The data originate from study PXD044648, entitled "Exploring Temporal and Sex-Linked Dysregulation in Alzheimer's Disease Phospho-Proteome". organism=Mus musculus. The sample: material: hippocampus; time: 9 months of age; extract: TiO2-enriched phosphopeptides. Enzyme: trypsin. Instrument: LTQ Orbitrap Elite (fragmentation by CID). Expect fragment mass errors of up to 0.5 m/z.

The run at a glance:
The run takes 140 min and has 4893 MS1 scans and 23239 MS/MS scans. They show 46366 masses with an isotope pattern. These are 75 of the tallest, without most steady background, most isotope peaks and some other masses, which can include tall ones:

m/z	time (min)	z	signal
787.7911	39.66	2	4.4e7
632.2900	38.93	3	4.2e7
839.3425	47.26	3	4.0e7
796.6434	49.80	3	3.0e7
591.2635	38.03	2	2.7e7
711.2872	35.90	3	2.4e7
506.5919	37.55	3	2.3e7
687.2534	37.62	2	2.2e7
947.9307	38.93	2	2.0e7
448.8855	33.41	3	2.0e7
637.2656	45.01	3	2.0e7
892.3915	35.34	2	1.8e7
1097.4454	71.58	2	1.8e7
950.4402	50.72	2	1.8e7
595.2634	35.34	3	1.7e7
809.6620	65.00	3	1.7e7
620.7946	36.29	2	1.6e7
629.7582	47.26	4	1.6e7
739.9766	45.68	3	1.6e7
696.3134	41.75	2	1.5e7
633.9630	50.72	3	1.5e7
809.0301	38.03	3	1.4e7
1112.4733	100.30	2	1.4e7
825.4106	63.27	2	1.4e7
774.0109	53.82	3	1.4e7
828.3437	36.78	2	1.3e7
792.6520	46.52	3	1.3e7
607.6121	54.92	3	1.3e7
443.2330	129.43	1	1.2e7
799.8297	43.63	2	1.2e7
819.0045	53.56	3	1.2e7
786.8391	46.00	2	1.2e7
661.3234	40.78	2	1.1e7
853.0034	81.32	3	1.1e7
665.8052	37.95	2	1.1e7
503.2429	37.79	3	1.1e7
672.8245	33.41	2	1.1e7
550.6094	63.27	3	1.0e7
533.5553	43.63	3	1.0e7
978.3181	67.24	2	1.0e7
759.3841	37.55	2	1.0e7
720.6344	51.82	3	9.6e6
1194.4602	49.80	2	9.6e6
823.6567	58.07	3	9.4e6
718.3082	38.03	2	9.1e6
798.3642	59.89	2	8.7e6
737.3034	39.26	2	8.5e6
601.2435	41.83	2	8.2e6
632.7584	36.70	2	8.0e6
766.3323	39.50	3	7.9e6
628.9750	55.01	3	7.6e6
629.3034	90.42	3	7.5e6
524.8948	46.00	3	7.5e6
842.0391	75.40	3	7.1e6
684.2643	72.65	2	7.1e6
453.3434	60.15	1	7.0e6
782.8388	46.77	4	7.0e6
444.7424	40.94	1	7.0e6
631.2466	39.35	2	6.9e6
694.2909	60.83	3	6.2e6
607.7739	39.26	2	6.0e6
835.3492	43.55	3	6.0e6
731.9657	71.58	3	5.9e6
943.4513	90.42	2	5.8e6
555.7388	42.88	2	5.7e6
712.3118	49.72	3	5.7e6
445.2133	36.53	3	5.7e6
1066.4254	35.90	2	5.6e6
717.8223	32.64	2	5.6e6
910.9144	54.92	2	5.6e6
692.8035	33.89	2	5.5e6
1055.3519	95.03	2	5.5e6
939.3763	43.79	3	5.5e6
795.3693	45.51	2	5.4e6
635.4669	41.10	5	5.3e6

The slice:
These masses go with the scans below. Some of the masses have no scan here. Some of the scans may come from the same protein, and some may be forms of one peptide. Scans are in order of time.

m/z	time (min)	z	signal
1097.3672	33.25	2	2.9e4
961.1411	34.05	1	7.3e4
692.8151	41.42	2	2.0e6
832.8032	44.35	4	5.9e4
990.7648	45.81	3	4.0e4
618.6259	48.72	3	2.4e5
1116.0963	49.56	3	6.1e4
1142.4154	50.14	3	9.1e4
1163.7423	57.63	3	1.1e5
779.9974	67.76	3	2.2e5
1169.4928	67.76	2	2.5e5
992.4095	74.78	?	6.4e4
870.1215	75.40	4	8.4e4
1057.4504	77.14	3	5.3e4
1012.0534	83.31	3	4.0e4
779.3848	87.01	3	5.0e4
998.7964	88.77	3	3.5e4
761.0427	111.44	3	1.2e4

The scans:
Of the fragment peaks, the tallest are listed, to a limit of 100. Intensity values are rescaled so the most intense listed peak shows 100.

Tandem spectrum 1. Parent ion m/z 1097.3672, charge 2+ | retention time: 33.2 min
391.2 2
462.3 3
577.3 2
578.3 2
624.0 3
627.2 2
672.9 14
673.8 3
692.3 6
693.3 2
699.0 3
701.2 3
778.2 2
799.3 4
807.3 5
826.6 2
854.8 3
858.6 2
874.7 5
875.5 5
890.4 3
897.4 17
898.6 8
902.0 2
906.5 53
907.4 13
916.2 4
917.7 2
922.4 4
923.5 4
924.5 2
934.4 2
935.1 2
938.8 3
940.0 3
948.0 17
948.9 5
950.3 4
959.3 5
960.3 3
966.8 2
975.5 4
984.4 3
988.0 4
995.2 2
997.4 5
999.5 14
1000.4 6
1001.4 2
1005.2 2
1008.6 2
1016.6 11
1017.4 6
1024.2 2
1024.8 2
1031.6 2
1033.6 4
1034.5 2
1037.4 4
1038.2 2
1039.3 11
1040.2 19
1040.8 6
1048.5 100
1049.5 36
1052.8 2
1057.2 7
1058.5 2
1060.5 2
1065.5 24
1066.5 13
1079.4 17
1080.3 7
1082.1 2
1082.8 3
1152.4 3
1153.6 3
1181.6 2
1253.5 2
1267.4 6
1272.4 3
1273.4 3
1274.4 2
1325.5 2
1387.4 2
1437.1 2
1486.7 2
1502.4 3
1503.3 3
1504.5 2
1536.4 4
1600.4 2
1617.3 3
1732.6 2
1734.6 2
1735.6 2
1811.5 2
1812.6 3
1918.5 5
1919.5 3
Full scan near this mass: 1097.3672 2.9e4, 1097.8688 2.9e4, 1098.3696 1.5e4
Peak identities:
y3 391.2
y4 462.3
y6 692.3
y6 13C 693.3
b7-H3PO4 701.2
b7 799.3
y7 807.3
y16-H2O++ 897.4
y16++ 906.5
y8 922.4
y17-H3PO4++ 948.0
b18-H3PO4++ 975.5
y9 1037.4
p-H3PO4++ 1048.5
y10 1152.4
y11 1267.4
b11 1272.4
b13 1502.4
b13 13C 1503.3
b14-NH3 1600.4
b14 1617.3
b15 1732.6
y16 1811.5
y16 13C 1812.6
b17 1918.5
b17 13C 1919.5
Best candidate: SNT(+79.97)PM(+15.99)GDKDDDDDDDADEK
How sure: likely
Alternative assignments: S(+79.97)NTPM(+15.99)GDKDDDDDDDADEK, long shot
Positional isomers that this scan does not fully resolve.
Source protein: E3 ubiquitin-protein ligase UBR4 (Ubr4, A2AN08)

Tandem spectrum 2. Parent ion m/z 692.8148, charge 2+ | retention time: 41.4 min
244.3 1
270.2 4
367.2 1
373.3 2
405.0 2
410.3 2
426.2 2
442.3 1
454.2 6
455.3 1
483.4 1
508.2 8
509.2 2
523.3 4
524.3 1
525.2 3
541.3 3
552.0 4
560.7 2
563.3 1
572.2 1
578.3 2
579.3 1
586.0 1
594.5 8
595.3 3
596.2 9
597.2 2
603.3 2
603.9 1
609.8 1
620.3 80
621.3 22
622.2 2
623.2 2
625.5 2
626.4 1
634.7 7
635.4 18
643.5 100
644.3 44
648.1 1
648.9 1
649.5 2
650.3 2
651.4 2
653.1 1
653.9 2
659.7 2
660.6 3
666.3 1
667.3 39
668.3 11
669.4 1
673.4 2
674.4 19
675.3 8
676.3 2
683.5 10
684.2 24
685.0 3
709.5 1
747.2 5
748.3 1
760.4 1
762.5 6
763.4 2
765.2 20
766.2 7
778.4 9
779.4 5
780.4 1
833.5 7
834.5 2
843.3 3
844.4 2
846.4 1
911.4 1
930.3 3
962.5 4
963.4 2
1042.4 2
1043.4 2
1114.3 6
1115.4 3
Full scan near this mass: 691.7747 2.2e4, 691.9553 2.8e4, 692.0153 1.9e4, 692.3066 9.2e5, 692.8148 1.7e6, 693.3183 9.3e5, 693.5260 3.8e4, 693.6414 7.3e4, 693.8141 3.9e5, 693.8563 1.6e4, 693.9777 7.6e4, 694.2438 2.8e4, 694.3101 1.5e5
Peak identities:
b5-H3PO4 454.2
b5-H3PO4 13C 455.3
y11-H2O++ 508.2
y5 523.3
y5 13C 524.3
b6-H3PO4 525.2
b7-H3PO4 596.2
b7-H3PO4 13C 597.2
y6 620.3
y6 13C 621.3
p-H3PO4++ 643.5
b8-H3PO4 667.3
b8-H3PO4 13C 668.3
y7-H2O 673.4
y7-NH3 674.4
y7-NH3 13C 675.3
p-H2O++ 683.5
b8-H2O 747.2
b8-H2O 13C 748.3
y8 762.5
y8 13C 763.4
b8 765.2
b8 13C 766.2
y9 833.5
y9 13C 834.5
y10 962.5
y10 13C 963.4
Best candidate: S(+79.97)PSAEAAAPPPGPR
How sure: very likely
Source protein: G protein-regulated inducer of neurite outgrowth 1 (Gprin1, Q3UNH4)

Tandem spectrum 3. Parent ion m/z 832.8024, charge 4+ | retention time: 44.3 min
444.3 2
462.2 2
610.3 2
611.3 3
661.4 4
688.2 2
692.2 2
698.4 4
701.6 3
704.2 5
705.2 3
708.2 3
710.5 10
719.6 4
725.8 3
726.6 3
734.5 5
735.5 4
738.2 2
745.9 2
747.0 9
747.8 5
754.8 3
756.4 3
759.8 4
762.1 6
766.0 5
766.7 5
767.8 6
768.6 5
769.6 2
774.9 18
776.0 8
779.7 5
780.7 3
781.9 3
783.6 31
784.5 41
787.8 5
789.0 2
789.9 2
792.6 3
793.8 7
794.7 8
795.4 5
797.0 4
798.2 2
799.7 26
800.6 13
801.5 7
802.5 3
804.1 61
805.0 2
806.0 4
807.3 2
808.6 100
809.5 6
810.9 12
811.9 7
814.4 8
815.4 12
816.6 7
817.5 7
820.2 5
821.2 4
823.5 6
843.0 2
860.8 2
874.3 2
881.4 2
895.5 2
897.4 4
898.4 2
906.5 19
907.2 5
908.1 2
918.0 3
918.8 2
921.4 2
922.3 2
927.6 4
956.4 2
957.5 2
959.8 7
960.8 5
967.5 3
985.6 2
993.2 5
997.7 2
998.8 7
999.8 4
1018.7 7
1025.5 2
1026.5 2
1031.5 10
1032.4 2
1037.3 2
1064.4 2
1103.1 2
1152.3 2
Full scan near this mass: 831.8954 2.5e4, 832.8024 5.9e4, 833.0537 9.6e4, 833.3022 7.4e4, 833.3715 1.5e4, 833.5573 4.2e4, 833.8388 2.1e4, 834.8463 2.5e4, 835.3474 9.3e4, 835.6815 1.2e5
Peak identities: none made
Best candidate: no peptide assigned

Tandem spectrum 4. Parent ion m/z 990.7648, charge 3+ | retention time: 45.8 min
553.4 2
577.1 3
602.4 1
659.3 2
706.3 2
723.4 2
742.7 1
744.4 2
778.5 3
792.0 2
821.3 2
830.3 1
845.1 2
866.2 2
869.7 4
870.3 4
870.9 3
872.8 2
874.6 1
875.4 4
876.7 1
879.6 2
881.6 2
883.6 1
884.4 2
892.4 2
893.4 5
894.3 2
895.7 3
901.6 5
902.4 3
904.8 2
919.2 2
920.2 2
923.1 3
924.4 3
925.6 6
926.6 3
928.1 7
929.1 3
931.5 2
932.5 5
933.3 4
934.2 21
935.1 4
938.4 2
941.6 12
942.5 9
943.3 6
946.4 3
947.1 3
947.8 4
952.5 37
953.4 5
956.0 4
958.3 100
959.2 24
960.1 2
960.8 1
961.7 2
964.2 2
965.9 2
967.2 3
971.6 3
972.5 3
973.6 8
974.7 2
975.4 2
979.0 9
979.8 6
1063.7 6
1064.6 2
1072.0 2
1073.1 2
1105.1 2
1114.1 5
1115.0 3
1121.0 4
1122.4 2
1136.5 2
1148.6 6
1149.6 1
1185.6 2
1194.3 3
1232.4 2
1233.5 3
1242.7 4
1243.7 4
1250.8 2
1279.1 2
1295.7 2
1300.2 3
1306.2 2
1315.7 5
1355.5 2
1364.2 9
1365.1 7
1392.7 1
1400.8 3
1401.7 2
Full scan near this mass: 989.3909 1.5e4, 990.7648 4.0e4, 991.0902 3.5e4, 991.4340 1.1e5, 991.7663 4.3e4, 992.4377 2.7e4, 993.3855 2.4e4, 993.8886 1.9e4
Peak identities:
y6 744.4
y25+++ 934.2
b9 946.4
y17++ 956.0
p-H3PO4+++ 958.3
y19++ 1063.7
y20++ 1121.0
b22-H3PO4++ 1148.6
y22++ 1242.7
y23++ 1300.2
b25++ 1364.2
Best candidate: AVSNDNEDTNGDGVHEITSRDS(+79.97)PVHPK
How sure: very likely
Source protein: Jouberin (Ahi1, Q8K3E5)

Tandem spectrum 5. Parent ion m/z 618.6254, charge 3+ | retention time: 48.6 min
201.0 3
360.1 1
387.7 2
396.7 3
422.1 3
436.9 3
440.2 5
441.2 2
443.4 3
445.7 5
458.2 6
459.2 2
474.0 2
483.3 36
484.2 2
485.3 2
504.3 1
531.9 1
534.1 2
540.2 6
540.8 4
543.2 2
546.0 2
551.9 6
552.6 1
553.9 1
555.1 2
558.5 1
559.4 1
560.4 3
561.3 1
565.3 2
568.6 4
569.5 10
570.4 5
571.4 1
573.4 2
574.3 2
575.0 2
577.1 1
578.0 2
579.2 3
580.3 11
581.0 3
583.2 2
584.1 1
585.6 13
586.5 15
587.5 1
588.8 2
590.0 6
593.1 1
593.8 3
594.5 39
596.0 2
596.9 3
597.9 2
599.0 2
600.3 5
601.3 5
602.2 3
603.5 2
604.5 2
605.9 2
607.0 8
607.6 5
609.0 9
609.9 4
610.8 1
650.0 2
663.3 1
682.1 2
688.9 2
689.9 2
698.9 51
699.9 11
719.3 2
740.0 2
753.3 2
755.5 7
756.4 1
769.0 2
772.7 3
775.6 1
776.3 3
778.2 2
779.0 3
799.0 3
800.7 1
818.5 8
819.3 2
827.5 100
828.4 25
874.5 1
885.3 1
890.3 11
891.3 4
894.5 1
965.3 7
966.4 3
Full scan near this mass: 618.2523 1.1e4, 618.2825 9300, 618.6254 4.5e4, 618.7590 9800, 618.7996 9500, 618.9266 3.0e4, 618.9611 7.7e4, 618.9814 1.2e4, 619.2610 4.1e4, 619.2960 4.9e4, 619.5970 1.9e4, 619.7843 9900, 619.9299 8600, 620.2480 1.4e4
Peak identities:
b2 201.0
y8++ 443.4
b5 458.2
b5 13C 459.2
y10++ 585.6
y11-H3PO4++ 601.3
y12++ 698.9
y13++ 755.5
y14++ 799.0
y15-H2O++ 818.5
y15++ 827.5
Best candidate: SIGSLPEREPSASTS(+79.97)QK
How sure: toss-up
Alternative assignments: SIGSLPEREPSAST(+79.97)SQK, long shot; SIGSLPEREPSAS(+79.97)TSQK, long shot
Positional isomers that this scan does not fully resolve.
Source protein: G protein-regulated inducer of neurite outgrowth 1 (Gprin1, Q3UNH4)

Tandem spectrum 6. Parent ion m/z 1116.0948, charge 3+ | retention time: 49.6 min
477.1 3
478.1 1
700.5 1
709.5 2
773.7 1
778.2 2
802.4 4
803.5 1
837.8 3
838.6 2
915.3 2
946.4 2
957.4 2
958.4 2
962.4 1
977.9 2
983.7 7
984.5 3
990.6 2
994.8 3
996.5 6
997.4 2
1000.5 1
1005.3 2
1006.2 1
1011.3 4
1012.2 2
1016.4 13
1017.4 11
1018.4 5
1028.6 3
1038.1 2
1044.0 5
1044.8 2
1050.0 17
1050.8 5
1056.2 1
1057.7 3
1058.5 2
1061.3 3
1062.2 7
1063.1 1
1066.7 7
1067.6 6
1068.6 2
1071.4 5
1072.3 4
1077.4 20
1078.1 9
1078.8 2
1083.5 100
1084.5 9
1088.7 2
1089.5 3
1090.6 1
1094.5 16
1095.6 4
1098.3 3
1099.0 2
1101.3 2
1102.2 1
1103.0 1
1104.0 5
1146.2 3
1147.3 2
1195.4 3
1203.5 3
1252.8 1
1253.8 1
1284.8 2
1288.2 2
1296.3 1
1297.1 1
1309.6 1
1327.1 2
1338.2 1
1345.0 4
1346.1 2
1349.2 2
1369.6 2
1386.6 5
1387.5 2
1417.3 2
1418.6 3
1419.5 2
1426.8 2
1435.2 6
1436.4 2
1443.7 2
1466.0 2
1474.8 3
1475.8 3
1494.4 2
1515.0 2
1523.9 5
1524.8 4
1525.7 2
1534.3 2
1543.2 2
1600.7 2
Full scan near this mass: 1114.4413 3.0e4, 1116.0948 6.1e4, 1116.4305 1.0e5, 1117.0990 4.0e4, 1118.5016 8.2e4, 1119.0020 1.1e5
Peak identities:
y4 477.1
y4 13C 478.1
y7 778.2
y15++ 837.8
y8 915.3
b9 957.4
y18++ 996.5
y27+++ 1016.4
y28+++ 1050.0
p-H3PO4+++ 1083.5
y22-H3PO4++ 1203.5
y24++ 1345.0
y25-H3PO4++ 1369.6
y25++ 1418.6
b26++ 1435.2
y27++ 1523.9
Best candidate: TPTPLM(+15.99)ANDS(+79.97)TETSEAGEEEEDHEGDSENK at M+1
How sure: toss-up
Alternative assignments: TPTPLM(+15.99)ANDST(+79.97)ETSEAGEEEEDHEGDSENK at M+1, long shot; TPTPLM(+15.99)ANDSTETS(+79.97)EAGEEEEDHEGDSENK at M+1, long shot
Positional isomers that this scan does not fully resolve.
Source protein: Synaptic vesicle membrane protein VAT-1 homolog-like (Vat1l, Q80TB8)

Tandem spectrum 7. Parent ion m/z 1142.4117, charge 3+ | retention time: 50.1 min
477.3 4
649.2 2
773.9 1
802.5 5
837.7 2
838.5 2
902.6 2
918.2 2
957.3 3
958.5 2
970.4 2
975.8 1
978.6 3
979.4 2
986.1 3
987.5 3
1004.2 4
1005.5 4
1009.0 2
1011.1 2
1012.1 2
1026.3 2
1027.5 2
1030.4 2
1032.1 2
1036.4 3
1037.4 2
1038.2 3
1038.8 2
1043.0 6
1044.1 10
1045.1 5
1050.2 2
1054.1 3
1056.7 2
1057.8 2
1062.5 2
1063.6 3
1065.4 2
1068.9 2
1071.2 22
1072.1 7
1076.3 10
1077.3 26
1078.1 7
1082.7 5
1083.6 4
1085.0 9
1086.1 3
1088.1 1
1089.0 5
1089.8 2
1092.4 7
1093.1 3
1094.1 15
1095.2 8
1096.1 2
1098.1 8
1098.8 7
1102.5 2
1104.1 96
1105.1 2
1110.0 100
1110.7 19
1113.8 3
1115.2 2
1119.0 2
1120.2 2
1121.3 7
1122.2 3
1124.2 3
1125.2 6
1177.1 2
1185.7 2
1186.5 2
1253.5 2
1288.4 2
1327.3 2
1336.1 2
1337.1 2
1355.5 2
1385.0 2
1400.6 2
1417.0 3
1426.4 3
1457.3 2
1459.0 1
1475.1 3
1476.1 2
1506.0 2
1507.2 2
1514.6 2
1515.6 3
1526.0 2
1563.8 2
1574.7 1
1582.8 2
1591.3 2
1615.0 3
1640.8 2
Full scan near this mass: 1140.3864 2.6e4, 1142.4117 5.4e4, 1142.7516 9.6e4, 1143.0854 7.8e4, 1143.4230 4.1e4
Peak identities:
y4 477.3
b9 957.3
b9 13C 958.5
y17++ 986.1
y18-H3PO4++ 987.5
y18++ 1036.4
y28-H3PO4+++ 1044.1
y29-H3PO4+++ or y28+++ 1076.3
b20-H3PO4++ 1085.0
p-H3PO4+++ 1110.0
y24++ 1385.0
y12-NH3 1400.6
b26++ 1475.1
y27++ 1563.8
Best candidate: TPTPLM(+15.99)ANDS(+79.97)TETS(+79.97)EAGEEEEDHEGDSENK
How sure: long shot
Alternative assignments: T(+79.97)PTPLM(+15.99)ANDSTETS(+79.97)EAGEEEEDHEGDSENK, long shot; TPTPLM(+15.99)ANDS(+79.97)TET(+79.97)SEAGEEEEDHEGDSENK, long shot; TPTPLM(+15.99)ANDST(+79.97)ETS(+79.97)EAGEEEEDHEGDSENK, long shot
Positional isomers that this scan does not fully resolve.
Source protein: Synaptic vesicle membrane protein VAT-1 homolog-like (Vat1l, Q80TB8), if the peptide is right

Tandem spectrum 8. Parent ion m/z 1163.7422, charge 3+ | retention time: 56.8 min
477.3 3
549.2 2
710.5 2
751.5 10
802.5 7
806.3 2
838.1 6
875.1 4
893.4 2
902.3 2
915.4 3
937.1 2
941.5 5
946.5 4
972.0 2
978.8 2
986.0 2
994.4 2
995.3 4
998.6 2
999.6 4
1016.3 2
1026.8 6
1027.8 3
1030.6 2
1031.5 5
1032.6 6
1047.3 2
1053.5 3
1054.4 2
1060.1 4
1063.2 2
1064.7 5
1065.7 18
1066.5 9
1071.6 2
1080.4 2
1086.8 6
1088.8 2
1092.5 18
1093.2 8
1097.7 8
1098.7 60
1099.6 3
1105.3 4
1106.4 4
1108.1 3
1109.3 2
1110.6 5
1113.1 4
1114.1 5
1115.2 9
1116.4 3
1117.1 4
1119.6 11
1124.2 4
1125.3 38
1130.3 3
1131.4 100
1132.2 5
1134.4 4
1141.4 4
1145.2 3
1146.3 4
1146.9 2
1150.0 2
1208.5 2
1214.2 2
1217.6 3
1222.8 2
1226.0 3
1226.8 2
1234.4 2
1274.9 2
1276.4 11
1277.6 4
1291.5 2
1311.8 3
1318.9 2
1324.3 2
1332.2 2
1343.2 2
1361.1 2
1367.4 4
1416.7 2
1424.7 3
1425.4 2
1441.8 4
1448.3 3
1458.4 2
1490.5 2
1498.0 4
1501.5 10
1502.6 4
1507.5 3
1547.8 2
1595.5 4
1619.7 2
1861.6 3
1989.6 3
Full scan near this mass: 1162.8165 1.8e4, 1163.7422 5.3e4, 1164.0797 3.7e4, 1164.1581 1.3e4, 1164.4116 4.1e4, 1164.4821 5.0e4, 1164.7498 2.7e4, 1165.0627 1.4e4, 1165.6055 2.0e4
Peak identities:
y4 477.3
b13-H2O++ 751.5
y15++ 838.1
y16++ 902.3
y8 915.4
b9 941.5
y17++ 986.0
b19-NH3++ 1093.2
b20-H3PO4++ 1117.1
p-H3PO4+++ 1131.4
y21-H3PO4++ 1226.0
y21++ 1274.9
b13-H2O or b27-H3PO4++ 1501.5
y27++ 1595.5
Best candidate: TPTPLMANDS(+79.97)TET(+79.97)S(+79.97)EAGEEEEDHEGDSENK
How sure: long shot
Alternative assignments: TPTPLMANDS(+79.97)T(+79.97)ETS(+79.97)EAGEEEEDHEGDSENK, long shot; TPTPLMANDST(+79.97)ET(+79.97)S(+79.97)EAGEEEEDHEGDSENK, long shot
Positional isomers that this scan does not fully resolve.
Source protein: Synaptic vesicle membrane protein VAT-1 homolog-like (Vat1l, Q80TB8)

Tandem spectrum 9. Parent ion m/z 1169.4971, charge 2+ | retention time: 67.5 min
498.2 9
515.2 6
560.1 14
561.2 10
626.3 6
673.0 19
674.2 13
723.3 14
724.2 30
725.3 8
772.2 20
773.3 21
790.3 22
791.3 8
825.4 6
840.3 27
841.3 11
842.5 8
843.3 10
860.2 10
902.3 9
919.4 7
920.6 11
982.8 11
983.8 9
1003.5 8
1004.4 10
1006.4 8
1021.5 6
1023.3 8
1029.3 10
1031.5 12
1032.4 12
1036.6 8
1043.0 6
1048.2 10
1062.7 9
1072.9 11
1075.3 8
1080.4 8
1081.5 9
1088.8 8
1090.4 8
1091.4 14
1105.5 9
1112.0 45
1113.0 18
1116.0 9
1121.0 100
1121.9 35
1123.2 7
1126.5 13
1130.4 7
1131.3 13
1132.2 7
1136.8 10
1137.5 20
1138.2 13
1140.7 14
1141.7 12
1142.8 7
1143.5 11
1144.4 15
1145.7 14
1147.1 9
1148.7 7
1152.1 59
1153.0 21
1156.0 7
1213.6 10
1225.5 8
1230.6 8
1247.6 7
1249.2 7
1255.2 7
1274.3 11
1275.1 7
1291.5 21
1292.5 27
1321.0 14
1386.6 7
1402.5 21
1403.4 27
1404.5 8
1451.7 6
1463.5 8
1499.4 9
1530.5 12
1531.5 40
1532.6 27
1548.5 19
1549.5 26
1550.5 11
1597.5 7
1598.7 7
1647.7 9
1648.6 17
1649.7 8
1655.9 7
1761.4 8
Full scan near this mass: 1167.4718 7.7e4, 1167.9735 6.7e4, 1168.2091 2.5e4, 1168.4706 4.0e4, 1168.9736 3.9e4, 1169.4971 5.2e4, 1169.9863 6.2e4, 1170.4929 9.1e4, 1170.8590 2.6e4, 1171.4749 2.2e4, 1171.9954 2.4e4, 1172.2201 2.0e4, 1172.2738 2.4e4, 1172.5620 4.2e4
Peak identities:
y4 498.2
y5-H3PO4 515.2
b5-H2O 560.1
y6-H2O 723.3
y6-NH3 724.2
y6-NH3 13C 725.3
b7-H2O 772.2
b7 790.3
b7 13C 791.3
y7 840.3
y7 13C 841.3
b8 919.4
y8 1003.5
b9-H2O 1029.3
y18++ 1031.5
y9 1090.4
b10-H2O 1143.5
b10-NH3 1144.4
b11-H2O 1230.6
y11 1291.5
y12-NH3 1402.5
y13-NH3 1531.5
y13-NH3 13C 1532.6
y13 1548.5
y14-H3PO4 1549.5
y14-H3PO4 13C 1550.5
b14 1597.5
b14 13C 1598.7
y14 1647.7
Best candidate: EFGEDLVEQNSSYVQDS(+79.97)PSK
How sure: very likely
Alternative assignments: EFGEDLVEQNSSYVQDSPS(+79.97)K, long shot
Positional isomers that this scan does not fully resolve.
Source protein: mRNA cap guanine-N(7) methyltransferase (Rnmt, Q9D0L8)

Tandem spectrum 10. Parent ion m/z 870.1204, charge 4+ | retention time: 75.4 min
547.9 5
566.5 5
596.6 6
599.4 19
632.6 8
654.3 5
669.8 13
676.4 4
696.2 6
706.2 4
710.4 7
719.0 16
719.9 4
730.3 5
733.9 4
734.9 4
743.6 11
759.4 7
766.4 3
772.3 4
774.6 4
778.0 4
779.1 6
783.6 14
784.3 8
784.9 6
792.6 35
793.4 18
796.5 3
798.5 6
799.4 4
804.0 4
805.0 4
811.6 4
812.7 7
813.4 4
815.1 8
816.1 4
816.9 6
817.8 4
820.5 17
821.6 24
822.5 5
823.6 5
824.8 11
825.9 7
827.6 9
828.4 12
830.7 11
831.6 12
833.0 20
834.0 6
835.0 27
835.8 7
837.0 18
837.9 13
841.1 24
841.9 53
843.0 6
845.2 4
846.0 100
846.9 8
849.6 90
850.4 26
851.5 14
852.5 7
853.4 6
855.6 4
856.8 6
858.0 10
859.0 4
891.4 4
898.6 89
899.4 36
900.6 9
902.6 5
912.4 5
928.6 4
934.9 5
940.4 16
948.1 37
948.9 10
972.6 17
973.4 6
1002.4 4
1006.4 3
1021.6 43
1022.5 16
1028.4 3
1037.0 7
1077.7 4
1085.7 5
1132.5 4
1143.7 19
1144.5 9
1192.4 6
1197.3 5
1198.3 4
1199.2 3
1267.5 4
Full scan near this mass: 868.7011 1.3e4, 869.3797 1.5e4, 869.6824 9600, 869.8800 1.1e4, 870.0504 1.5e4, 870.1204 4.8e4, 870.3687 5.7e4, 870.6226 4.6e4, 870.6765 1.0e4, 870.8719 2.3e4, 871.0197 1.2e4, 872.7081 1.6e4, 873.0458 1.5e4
Peak identities:
y16+++ 599.4
y17+++ 632.6
b13-H3PO4++ 669.8
b6 676.4
b13++ 719.0
b14-H3PO4++ 743.6
b14++ 792.6
y22+++ 824.8
b15-H2O++ 833.0
b15++ 841.9
p-H3PO4++++ 846.0
y16-H3PO4++ or y15++ 849.6
b8 891.4
y16++ 898.6
y17++ 948.1
y18-H3PO4++ or y26+++ 972.6
b9 1006.4
y18++ 1021.6
y20++ 1143.7
Best candidate: VKAS(+79.97)PITNDGEDEFVPS(+79.97)DGLDKDEYAFSSGK
How sure: long shot
Alternative assignments: VKAS(+79.97)PITNDGEDEFVPSDGLDKDEYAFS(+79.97)SGK, long shot; VKAS(+79.97)PITNDGEDEFVPSDGLDKDEYAFSS(+79.97)GK, long shot; VKAS(+79.97)PITNDGEDEFVPSDGLDKDEY(+79.97)AFSSGK, long shot
Positional isomers that this scan does not fully resolve.
Source protein: DNA topoisomerase 2-beta (Top2b, Q64511)

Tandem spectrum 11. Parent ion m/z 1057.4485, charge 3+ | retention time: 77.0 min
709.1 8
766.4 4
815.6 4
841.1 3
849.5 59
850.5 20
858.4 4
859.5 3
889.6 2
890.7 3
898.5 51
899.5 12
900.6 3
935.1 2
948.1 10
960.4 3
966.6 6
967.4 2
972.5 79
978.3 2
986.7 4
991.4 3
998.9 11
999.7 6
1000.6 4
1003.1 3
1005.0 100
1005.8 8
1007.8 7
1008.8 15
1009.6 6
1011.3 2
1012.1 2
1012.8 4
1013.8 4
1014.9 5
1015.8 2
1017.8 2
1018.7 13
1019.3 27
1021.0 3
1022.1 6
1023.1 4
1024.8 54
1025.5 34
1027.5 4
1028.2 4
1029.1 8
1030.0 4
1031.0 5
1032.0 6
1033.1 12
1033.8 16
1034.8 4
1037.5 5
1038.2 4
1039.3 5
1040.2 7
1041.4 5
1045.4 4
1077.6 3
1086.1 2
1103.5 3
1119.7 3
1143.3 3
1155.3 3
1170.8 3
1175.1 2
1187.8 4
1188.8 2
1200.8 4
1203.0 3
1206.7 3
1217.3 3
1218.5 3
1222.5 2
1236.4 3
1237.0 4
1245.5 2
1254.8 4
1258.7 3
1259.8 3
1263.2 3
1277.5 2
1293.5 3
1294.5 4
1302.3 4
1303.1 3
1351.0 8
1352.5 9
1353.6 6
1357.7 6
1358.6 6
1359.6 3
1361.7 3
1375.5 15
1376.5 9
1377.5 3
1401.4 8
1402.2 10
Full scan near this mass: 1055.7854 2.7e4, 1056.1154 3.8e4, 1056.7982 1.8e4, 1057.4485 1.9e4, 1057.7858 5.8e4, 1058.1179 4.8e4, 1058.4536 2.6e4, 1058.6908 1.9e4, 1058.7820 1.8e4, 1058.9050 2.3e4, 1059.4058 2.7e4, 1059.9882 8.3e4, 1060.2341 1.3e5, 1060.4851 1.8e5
Peak identities:
y16-H3PO4++ or y15++ 849.5
y16++ 898.5
y17++ 948.1
y26+++ or y18-H3PO4++ 972.5
y27+++ 1005.0
p-H3PO4+++ 1024.8
y28+++ 1033.8
y24++ 1351.0
y25-H3PO4++ 1352.5
b13 1375.5
b13 13C 1376.5
Best candidate: ASPITNDGEDEFVPS(+79.97)DGLDKDEYAFSSGK
How sure: very likely
Alternative assignments: ASPITNDGEDEFVPSDGLDKDEYAFS(+79.97)SGK, long shot; ASPITNDGEDEFVPSDGLDKDEYAFSS(+79.97)GK, long shot
Positional isomers that this scan does not fully resolve.
Source protein: DNA topoisomerase 2-beta (Top2b, Q64511)

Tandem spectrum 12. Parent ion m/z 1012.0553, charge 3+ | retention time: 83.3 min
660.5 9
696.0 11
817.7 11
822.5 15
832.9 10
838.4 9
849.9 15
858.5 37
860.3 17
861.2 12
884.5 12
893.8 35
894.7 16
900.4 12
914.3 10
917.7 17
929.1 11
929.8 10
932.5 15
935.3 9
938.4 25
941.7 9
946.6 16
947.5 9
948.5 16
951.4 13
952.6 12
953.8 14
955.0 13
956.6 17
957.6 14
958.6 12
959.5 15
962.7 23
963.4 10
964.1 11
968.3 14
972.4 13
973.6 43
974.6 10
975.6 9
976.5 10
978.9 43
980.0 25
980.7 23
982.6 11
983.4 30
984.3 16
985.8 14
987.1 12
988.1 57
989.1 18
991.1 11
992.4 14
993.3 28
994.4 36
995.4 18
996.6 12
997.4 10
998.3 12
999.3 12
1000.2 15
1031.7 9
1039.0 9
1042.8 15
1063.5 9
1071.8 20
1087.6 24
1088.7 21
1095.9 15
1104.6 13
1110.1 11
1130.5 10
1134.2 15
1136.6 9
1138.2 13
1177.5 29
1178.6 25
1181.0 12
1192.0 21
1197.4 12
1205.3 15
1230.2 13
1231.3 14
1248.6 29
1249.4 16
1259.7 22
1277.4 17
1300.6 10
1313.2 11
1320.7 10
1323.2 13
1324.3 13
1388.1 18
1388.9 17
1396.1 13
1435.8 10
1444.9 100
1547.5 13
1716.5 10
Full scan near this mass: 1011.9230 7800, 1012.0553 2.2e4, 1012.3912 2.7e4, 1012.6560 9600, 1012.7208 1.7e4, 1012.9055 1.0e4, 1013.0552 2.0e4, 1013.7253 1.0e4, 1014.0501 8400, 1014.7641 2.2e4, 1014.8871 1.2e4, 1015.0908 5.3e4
Peak identities:
y13++ 696.0
b14++ 858.5
y7 860.3
y7 13C 861.2
b15++ 893.8
b19-H3PO4++ 1039.0
b20-H3PO4++ 1095.9
y10 1177.5
y10 13C 1178.6
y21++ 1181.0
y11 1248.6
y11 13C 1249.4
b24++ 1388.1
b25++ 1444.9
Best candidate: YTFDFS(+79.97)EEEDDDAAAADDSNDLEELK
How sure: likely
Alternative assignments: YT(+79.97)FDFSEEEDDDAAAADDSNDLEELK, long shot
Positional isomers that this scan does not fully resolve.
Source protein: DNA topoisomerase 2-beta (Top2b, Q64511)

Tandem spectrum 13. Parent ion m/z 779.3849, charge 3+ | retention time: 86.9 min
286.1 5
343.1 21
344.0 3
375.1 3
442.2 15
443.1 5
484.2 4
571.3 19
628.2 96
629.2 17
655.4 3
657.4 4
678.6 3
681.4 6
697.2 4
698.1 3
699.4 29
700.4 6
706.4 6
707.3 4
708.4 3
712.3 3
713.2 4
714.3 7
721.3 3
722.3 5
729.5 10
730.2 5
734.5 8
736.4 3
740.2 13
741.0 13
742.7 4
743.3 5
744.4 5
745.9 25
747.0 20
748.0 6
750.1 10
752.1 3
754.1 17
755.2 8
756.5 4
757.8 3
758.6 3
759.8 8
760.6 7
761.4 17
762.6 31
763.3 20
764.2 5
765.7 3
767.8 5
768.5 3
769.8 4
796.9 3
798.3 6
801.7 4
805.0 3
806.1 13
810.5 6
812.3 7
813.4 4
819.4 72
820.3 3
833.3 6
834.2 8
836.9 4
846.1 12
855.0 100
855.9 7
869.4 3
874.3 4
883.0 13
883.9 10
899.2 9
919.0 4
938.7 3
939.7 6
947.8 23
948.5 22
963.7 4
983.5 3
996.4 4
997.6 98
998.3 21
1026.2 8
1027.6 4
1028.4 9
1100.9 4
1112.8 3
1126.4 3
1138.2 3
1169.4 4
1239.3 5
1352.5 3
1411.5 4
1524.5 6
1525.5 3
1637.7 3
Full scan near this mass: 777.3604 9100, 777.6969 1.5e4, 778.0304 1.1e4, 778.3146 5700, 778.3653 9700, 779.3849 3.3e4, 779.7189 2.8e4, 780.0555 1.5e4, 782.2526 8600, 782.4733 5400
Peak identities:
b3 286.1
y3 343.1
y4 442.2
y4 13C 443.1
b5 484.2
y5 571.3
y6 628.2
y6 13C 629.2
b14-H3PO4++ 657.4
y7-H2O 681.4
y7 699.4
y7 13C 700.4
b14++ 706.4
b15-H2O++ 754.1
b15++ 763.3
b17-H3PO4++ or y16-H2O++ 806.1
y8 812.3
b16++ 819.4
b18-H3PO4++ or y17-H2O++ 834.2
b17-H2O++ 846.1
b17++ 855.0
b19-H3PO4++ 899.2
b19++ 947.8
b20++ 997.6
b12 1169.4
b14 1411.5
b15 1524.5
b15 13C 1525.5
b16 1637.7
Best candidate: TALPTS(+79.97)GSSTGELELLAGEVPAR
How sure: likely
Alternative assignments: TALPT(+79.97)SGSSTGELELLAGEVPAR, long shot
Positional isomers that this scan does not fully resolve.
Source protein: Epsin-1 (Epn1, Q80VP1)

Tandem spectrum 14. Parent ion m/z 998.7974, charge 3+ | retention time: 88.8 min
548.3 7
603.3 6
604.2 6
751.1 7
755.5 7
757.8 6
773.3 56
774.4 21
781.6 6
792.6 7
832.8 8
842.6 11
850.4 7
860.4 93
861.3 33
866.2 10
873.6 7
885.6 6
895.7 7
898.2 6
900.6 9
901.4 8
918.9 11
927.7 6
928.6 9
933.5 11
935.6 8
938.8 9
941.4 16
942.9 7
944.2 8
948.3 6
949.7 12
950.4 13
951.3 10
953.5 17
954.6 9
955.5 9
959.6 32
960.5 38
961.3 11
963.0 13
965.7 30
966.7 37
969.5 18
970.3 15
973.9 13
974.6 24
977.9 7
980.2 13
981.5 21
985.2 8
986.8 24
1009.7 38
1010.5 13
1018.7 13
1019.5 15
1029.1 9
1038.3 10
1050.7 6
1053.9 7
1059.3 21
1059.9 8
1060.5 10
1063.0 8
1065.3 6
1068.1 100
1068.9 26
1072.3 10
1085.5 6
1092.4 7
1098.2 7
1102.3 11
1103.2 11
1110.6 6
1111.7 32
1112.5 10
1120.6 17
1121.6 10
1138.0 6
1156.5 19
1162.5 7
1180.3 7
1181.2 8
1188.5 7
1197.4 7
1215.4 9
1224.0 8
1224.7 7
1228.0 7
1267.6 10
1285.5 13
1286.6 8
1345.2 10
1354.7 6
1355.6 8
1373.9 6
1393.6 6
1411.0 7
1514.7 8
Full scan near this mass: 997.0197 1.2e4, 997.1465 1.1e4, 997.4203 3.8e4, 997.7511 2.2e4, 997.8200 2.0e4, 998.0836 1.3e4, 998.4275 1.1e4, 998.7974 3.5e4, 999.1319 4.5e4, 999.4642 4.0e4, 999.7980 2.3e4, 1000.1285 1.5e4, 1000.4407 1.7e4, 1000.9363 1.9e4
Peak identities:
y6 548.3
y8 773.3
y8 13C 774.4
y9 860.4
y9 13C 861.3
b17++ 918.9
y10-H2O 941.4
y20++ 955.5
y10 959.6
b19-H3PO4++ 969.5
b19-H2O++ 1009.7
b19++ 1018.7
b20++ 1068.1
b9 1085.5
b21++ 1111.7
b11-H2O 1267.6
b11 1285.5
b11 13C 1286.6
b12-NH3 1355.6
y14 1393.6
b14 1514.7
Best candidate: IYIDS(+79.97)PTNTSISAASFSSLVSPQGGDGSR
How sure: likely
Alternative assignments: IY(+79.97)IDSPTNTSISAASFSSLVSPQGGDGSR, long shot; IYIDSPT(+79.97)NTSISAASFSSLVSPQGGDGSR, long shot
Positional isomers that this scan does not fully resolve.
Source protein: Sphingomyelin phosphodiesterase 3 (Smpd3, Q9JJY3)

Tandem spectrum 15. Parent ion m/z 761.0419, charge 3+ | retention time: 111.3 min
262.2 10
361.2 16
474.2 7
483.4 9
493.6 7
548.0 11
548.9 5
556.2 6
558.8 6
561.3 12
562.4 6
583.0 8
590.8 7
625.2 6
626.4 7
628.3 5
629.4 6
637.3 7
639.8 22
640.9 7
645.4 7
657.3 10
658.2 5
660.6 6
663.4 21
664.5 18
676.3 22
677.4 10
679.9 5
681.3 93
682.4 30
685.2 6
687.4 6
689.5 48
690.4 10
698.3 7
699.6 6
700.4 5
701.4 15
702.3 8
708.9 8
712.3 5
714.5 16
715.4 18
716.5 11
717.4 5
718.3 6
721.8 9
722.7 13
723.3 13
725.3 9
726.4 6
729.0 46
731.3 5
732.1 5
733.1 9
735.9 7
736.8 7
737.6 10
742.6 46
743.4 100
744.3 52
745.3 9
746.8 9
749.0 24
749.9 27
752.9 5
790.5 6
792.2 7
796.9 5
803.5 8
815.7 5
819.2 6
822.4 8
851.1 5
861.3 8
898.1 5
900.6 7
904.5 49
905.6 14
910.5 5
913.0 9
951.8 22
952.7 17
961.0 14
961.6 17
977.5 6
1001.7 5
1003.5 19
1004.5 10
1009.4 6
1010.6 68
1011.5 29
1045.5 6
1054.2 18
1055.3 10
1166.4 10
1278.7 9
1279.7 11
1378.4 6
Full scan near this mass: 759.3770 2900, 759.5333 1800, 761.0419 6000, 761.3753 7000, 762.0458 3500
Peak identities:
y2 262.2
y3 361.2
y4 474.2
b10++ 548.0
y10++ 558.8
y5 561.3
y5 13C 562.4
b12-H3PO4++ 590.8
b12++ 639.8
b6-H3PO4 657.3
y6 676.3
y6 13C 677.4
b13++ 689.5
b14++ 746.8
b15++ 803.5
y8 904.5
y8 13C 905.6
b18++ 961.0
y9 1003.5
y9 13C 1004.5
b19++ 1010.6
b20++ 1054.2
b12 1278.7
b13-H3PO4 1279.7
Best candidate: T(+79.97)PESFLGPNAALVDLDSLVSR
How sure: likely
Alternative assignments: TPES(+79.97)FLGPNAALVDLDSLVSR, long shot
Positional isomers that this scan does not fully resolve.
Source protein: Epsin-1 (Epn1, Q80VP1)

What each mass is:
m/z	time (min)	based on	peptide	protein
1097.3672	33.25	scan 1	SNT(+79.97)PM(+15.99)GDKDDDDDDDADEK (site uncertain)	Ubr4
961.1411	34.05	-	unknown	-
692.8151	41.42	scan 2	S(+79.97)PSAEAAAPPPGPR	Gprin1
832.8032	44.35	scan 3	unknown	-
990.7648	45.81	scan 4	AVSNDNEDTNGDGVHEITSRDS(+79.97)PVHPK	Ahi1
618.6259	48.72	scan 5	SIGSLPEREPSASTS(+79.97)QK (site uncertain)	Gprin1
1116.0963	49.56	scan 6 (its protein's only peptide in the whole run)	TPTPLM(+15.99)ANDS(+79.97)TETSEAGEEEEDHEGDSENK at M+1 (site uncertain)	Vat1l (rests on one peptide)
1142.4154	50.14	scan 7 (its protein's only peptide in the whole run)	TPTPLM(+15.99)ANDS(+79.97)TETS(+79.97)EAGEEEEDHEGDSENK (only a guess)	Vat1l, if the peptide is right (rests on one peptide)
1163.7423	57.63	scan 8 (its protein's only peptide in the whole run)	TPTPLMANDS(+79.97)TET(+79.97)S(+79.97)EAGEEEEDHEGDSENK (site uncertain)	Vat1l (rests on one peptide)
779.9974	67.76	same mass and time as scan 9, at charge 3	EFGEDLVEQNSSYVQDS(+79.97)PSK (site uncertain)	Rnmt
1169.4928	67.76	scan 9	EFGEDLVEQNSSYVQDS(+79.97)PSK (site uncertain)	Rnmt
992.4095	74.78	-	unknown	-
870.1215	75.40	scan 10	VKAS(+79.97)PITNDGEDEFVPS(+79.97)DGLDKDEYAFSSGK (site uncertain)	Top2b
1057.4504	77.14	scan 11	ASPITNDGEDEFVPS(+79.97)DGLDKDEYAFSSGK (site uncertain)	Top2b
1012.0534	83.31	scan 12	YTFDFS(+79.97)EEEDDDAAAADDSNDLEELK (site uncertain)	Top2b
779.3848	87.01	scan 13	TALPTS(+79.97)GSSTGELELLAGEVPAR (site uncertain)	Epn1
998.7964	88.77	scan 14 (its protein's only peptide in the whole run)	IYIDS(+79.97)PTNTSISAASFSSLVSPQGGDGSR (site uncertain)	Smpd3 (rests on one peptide)
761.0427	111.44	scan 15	T(+79.97)PESFLGPNAALVDLDSLVSR (site uncertain)	Epn1

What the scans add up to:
- Scans 2 and 5: 2 peptides of G protein-regulated inducer of neurite outgrowth 1 (Gprin1, Q3UNH4). These scans cover residues 665-681 and 691-704 of its 932 residues.
- Scans 10, 11 and 12: 3 peptides of DNA topoisomerase 2-beta (Top2b, Q64511). These scans cover residues 1358-1414 of its 1612 residues.
- Scans 13 and 15: 2 peptides of Epsin-1 (Epn1, Q80VP1). These scans cover residues 411-433 and 469-489 of its 575 residues.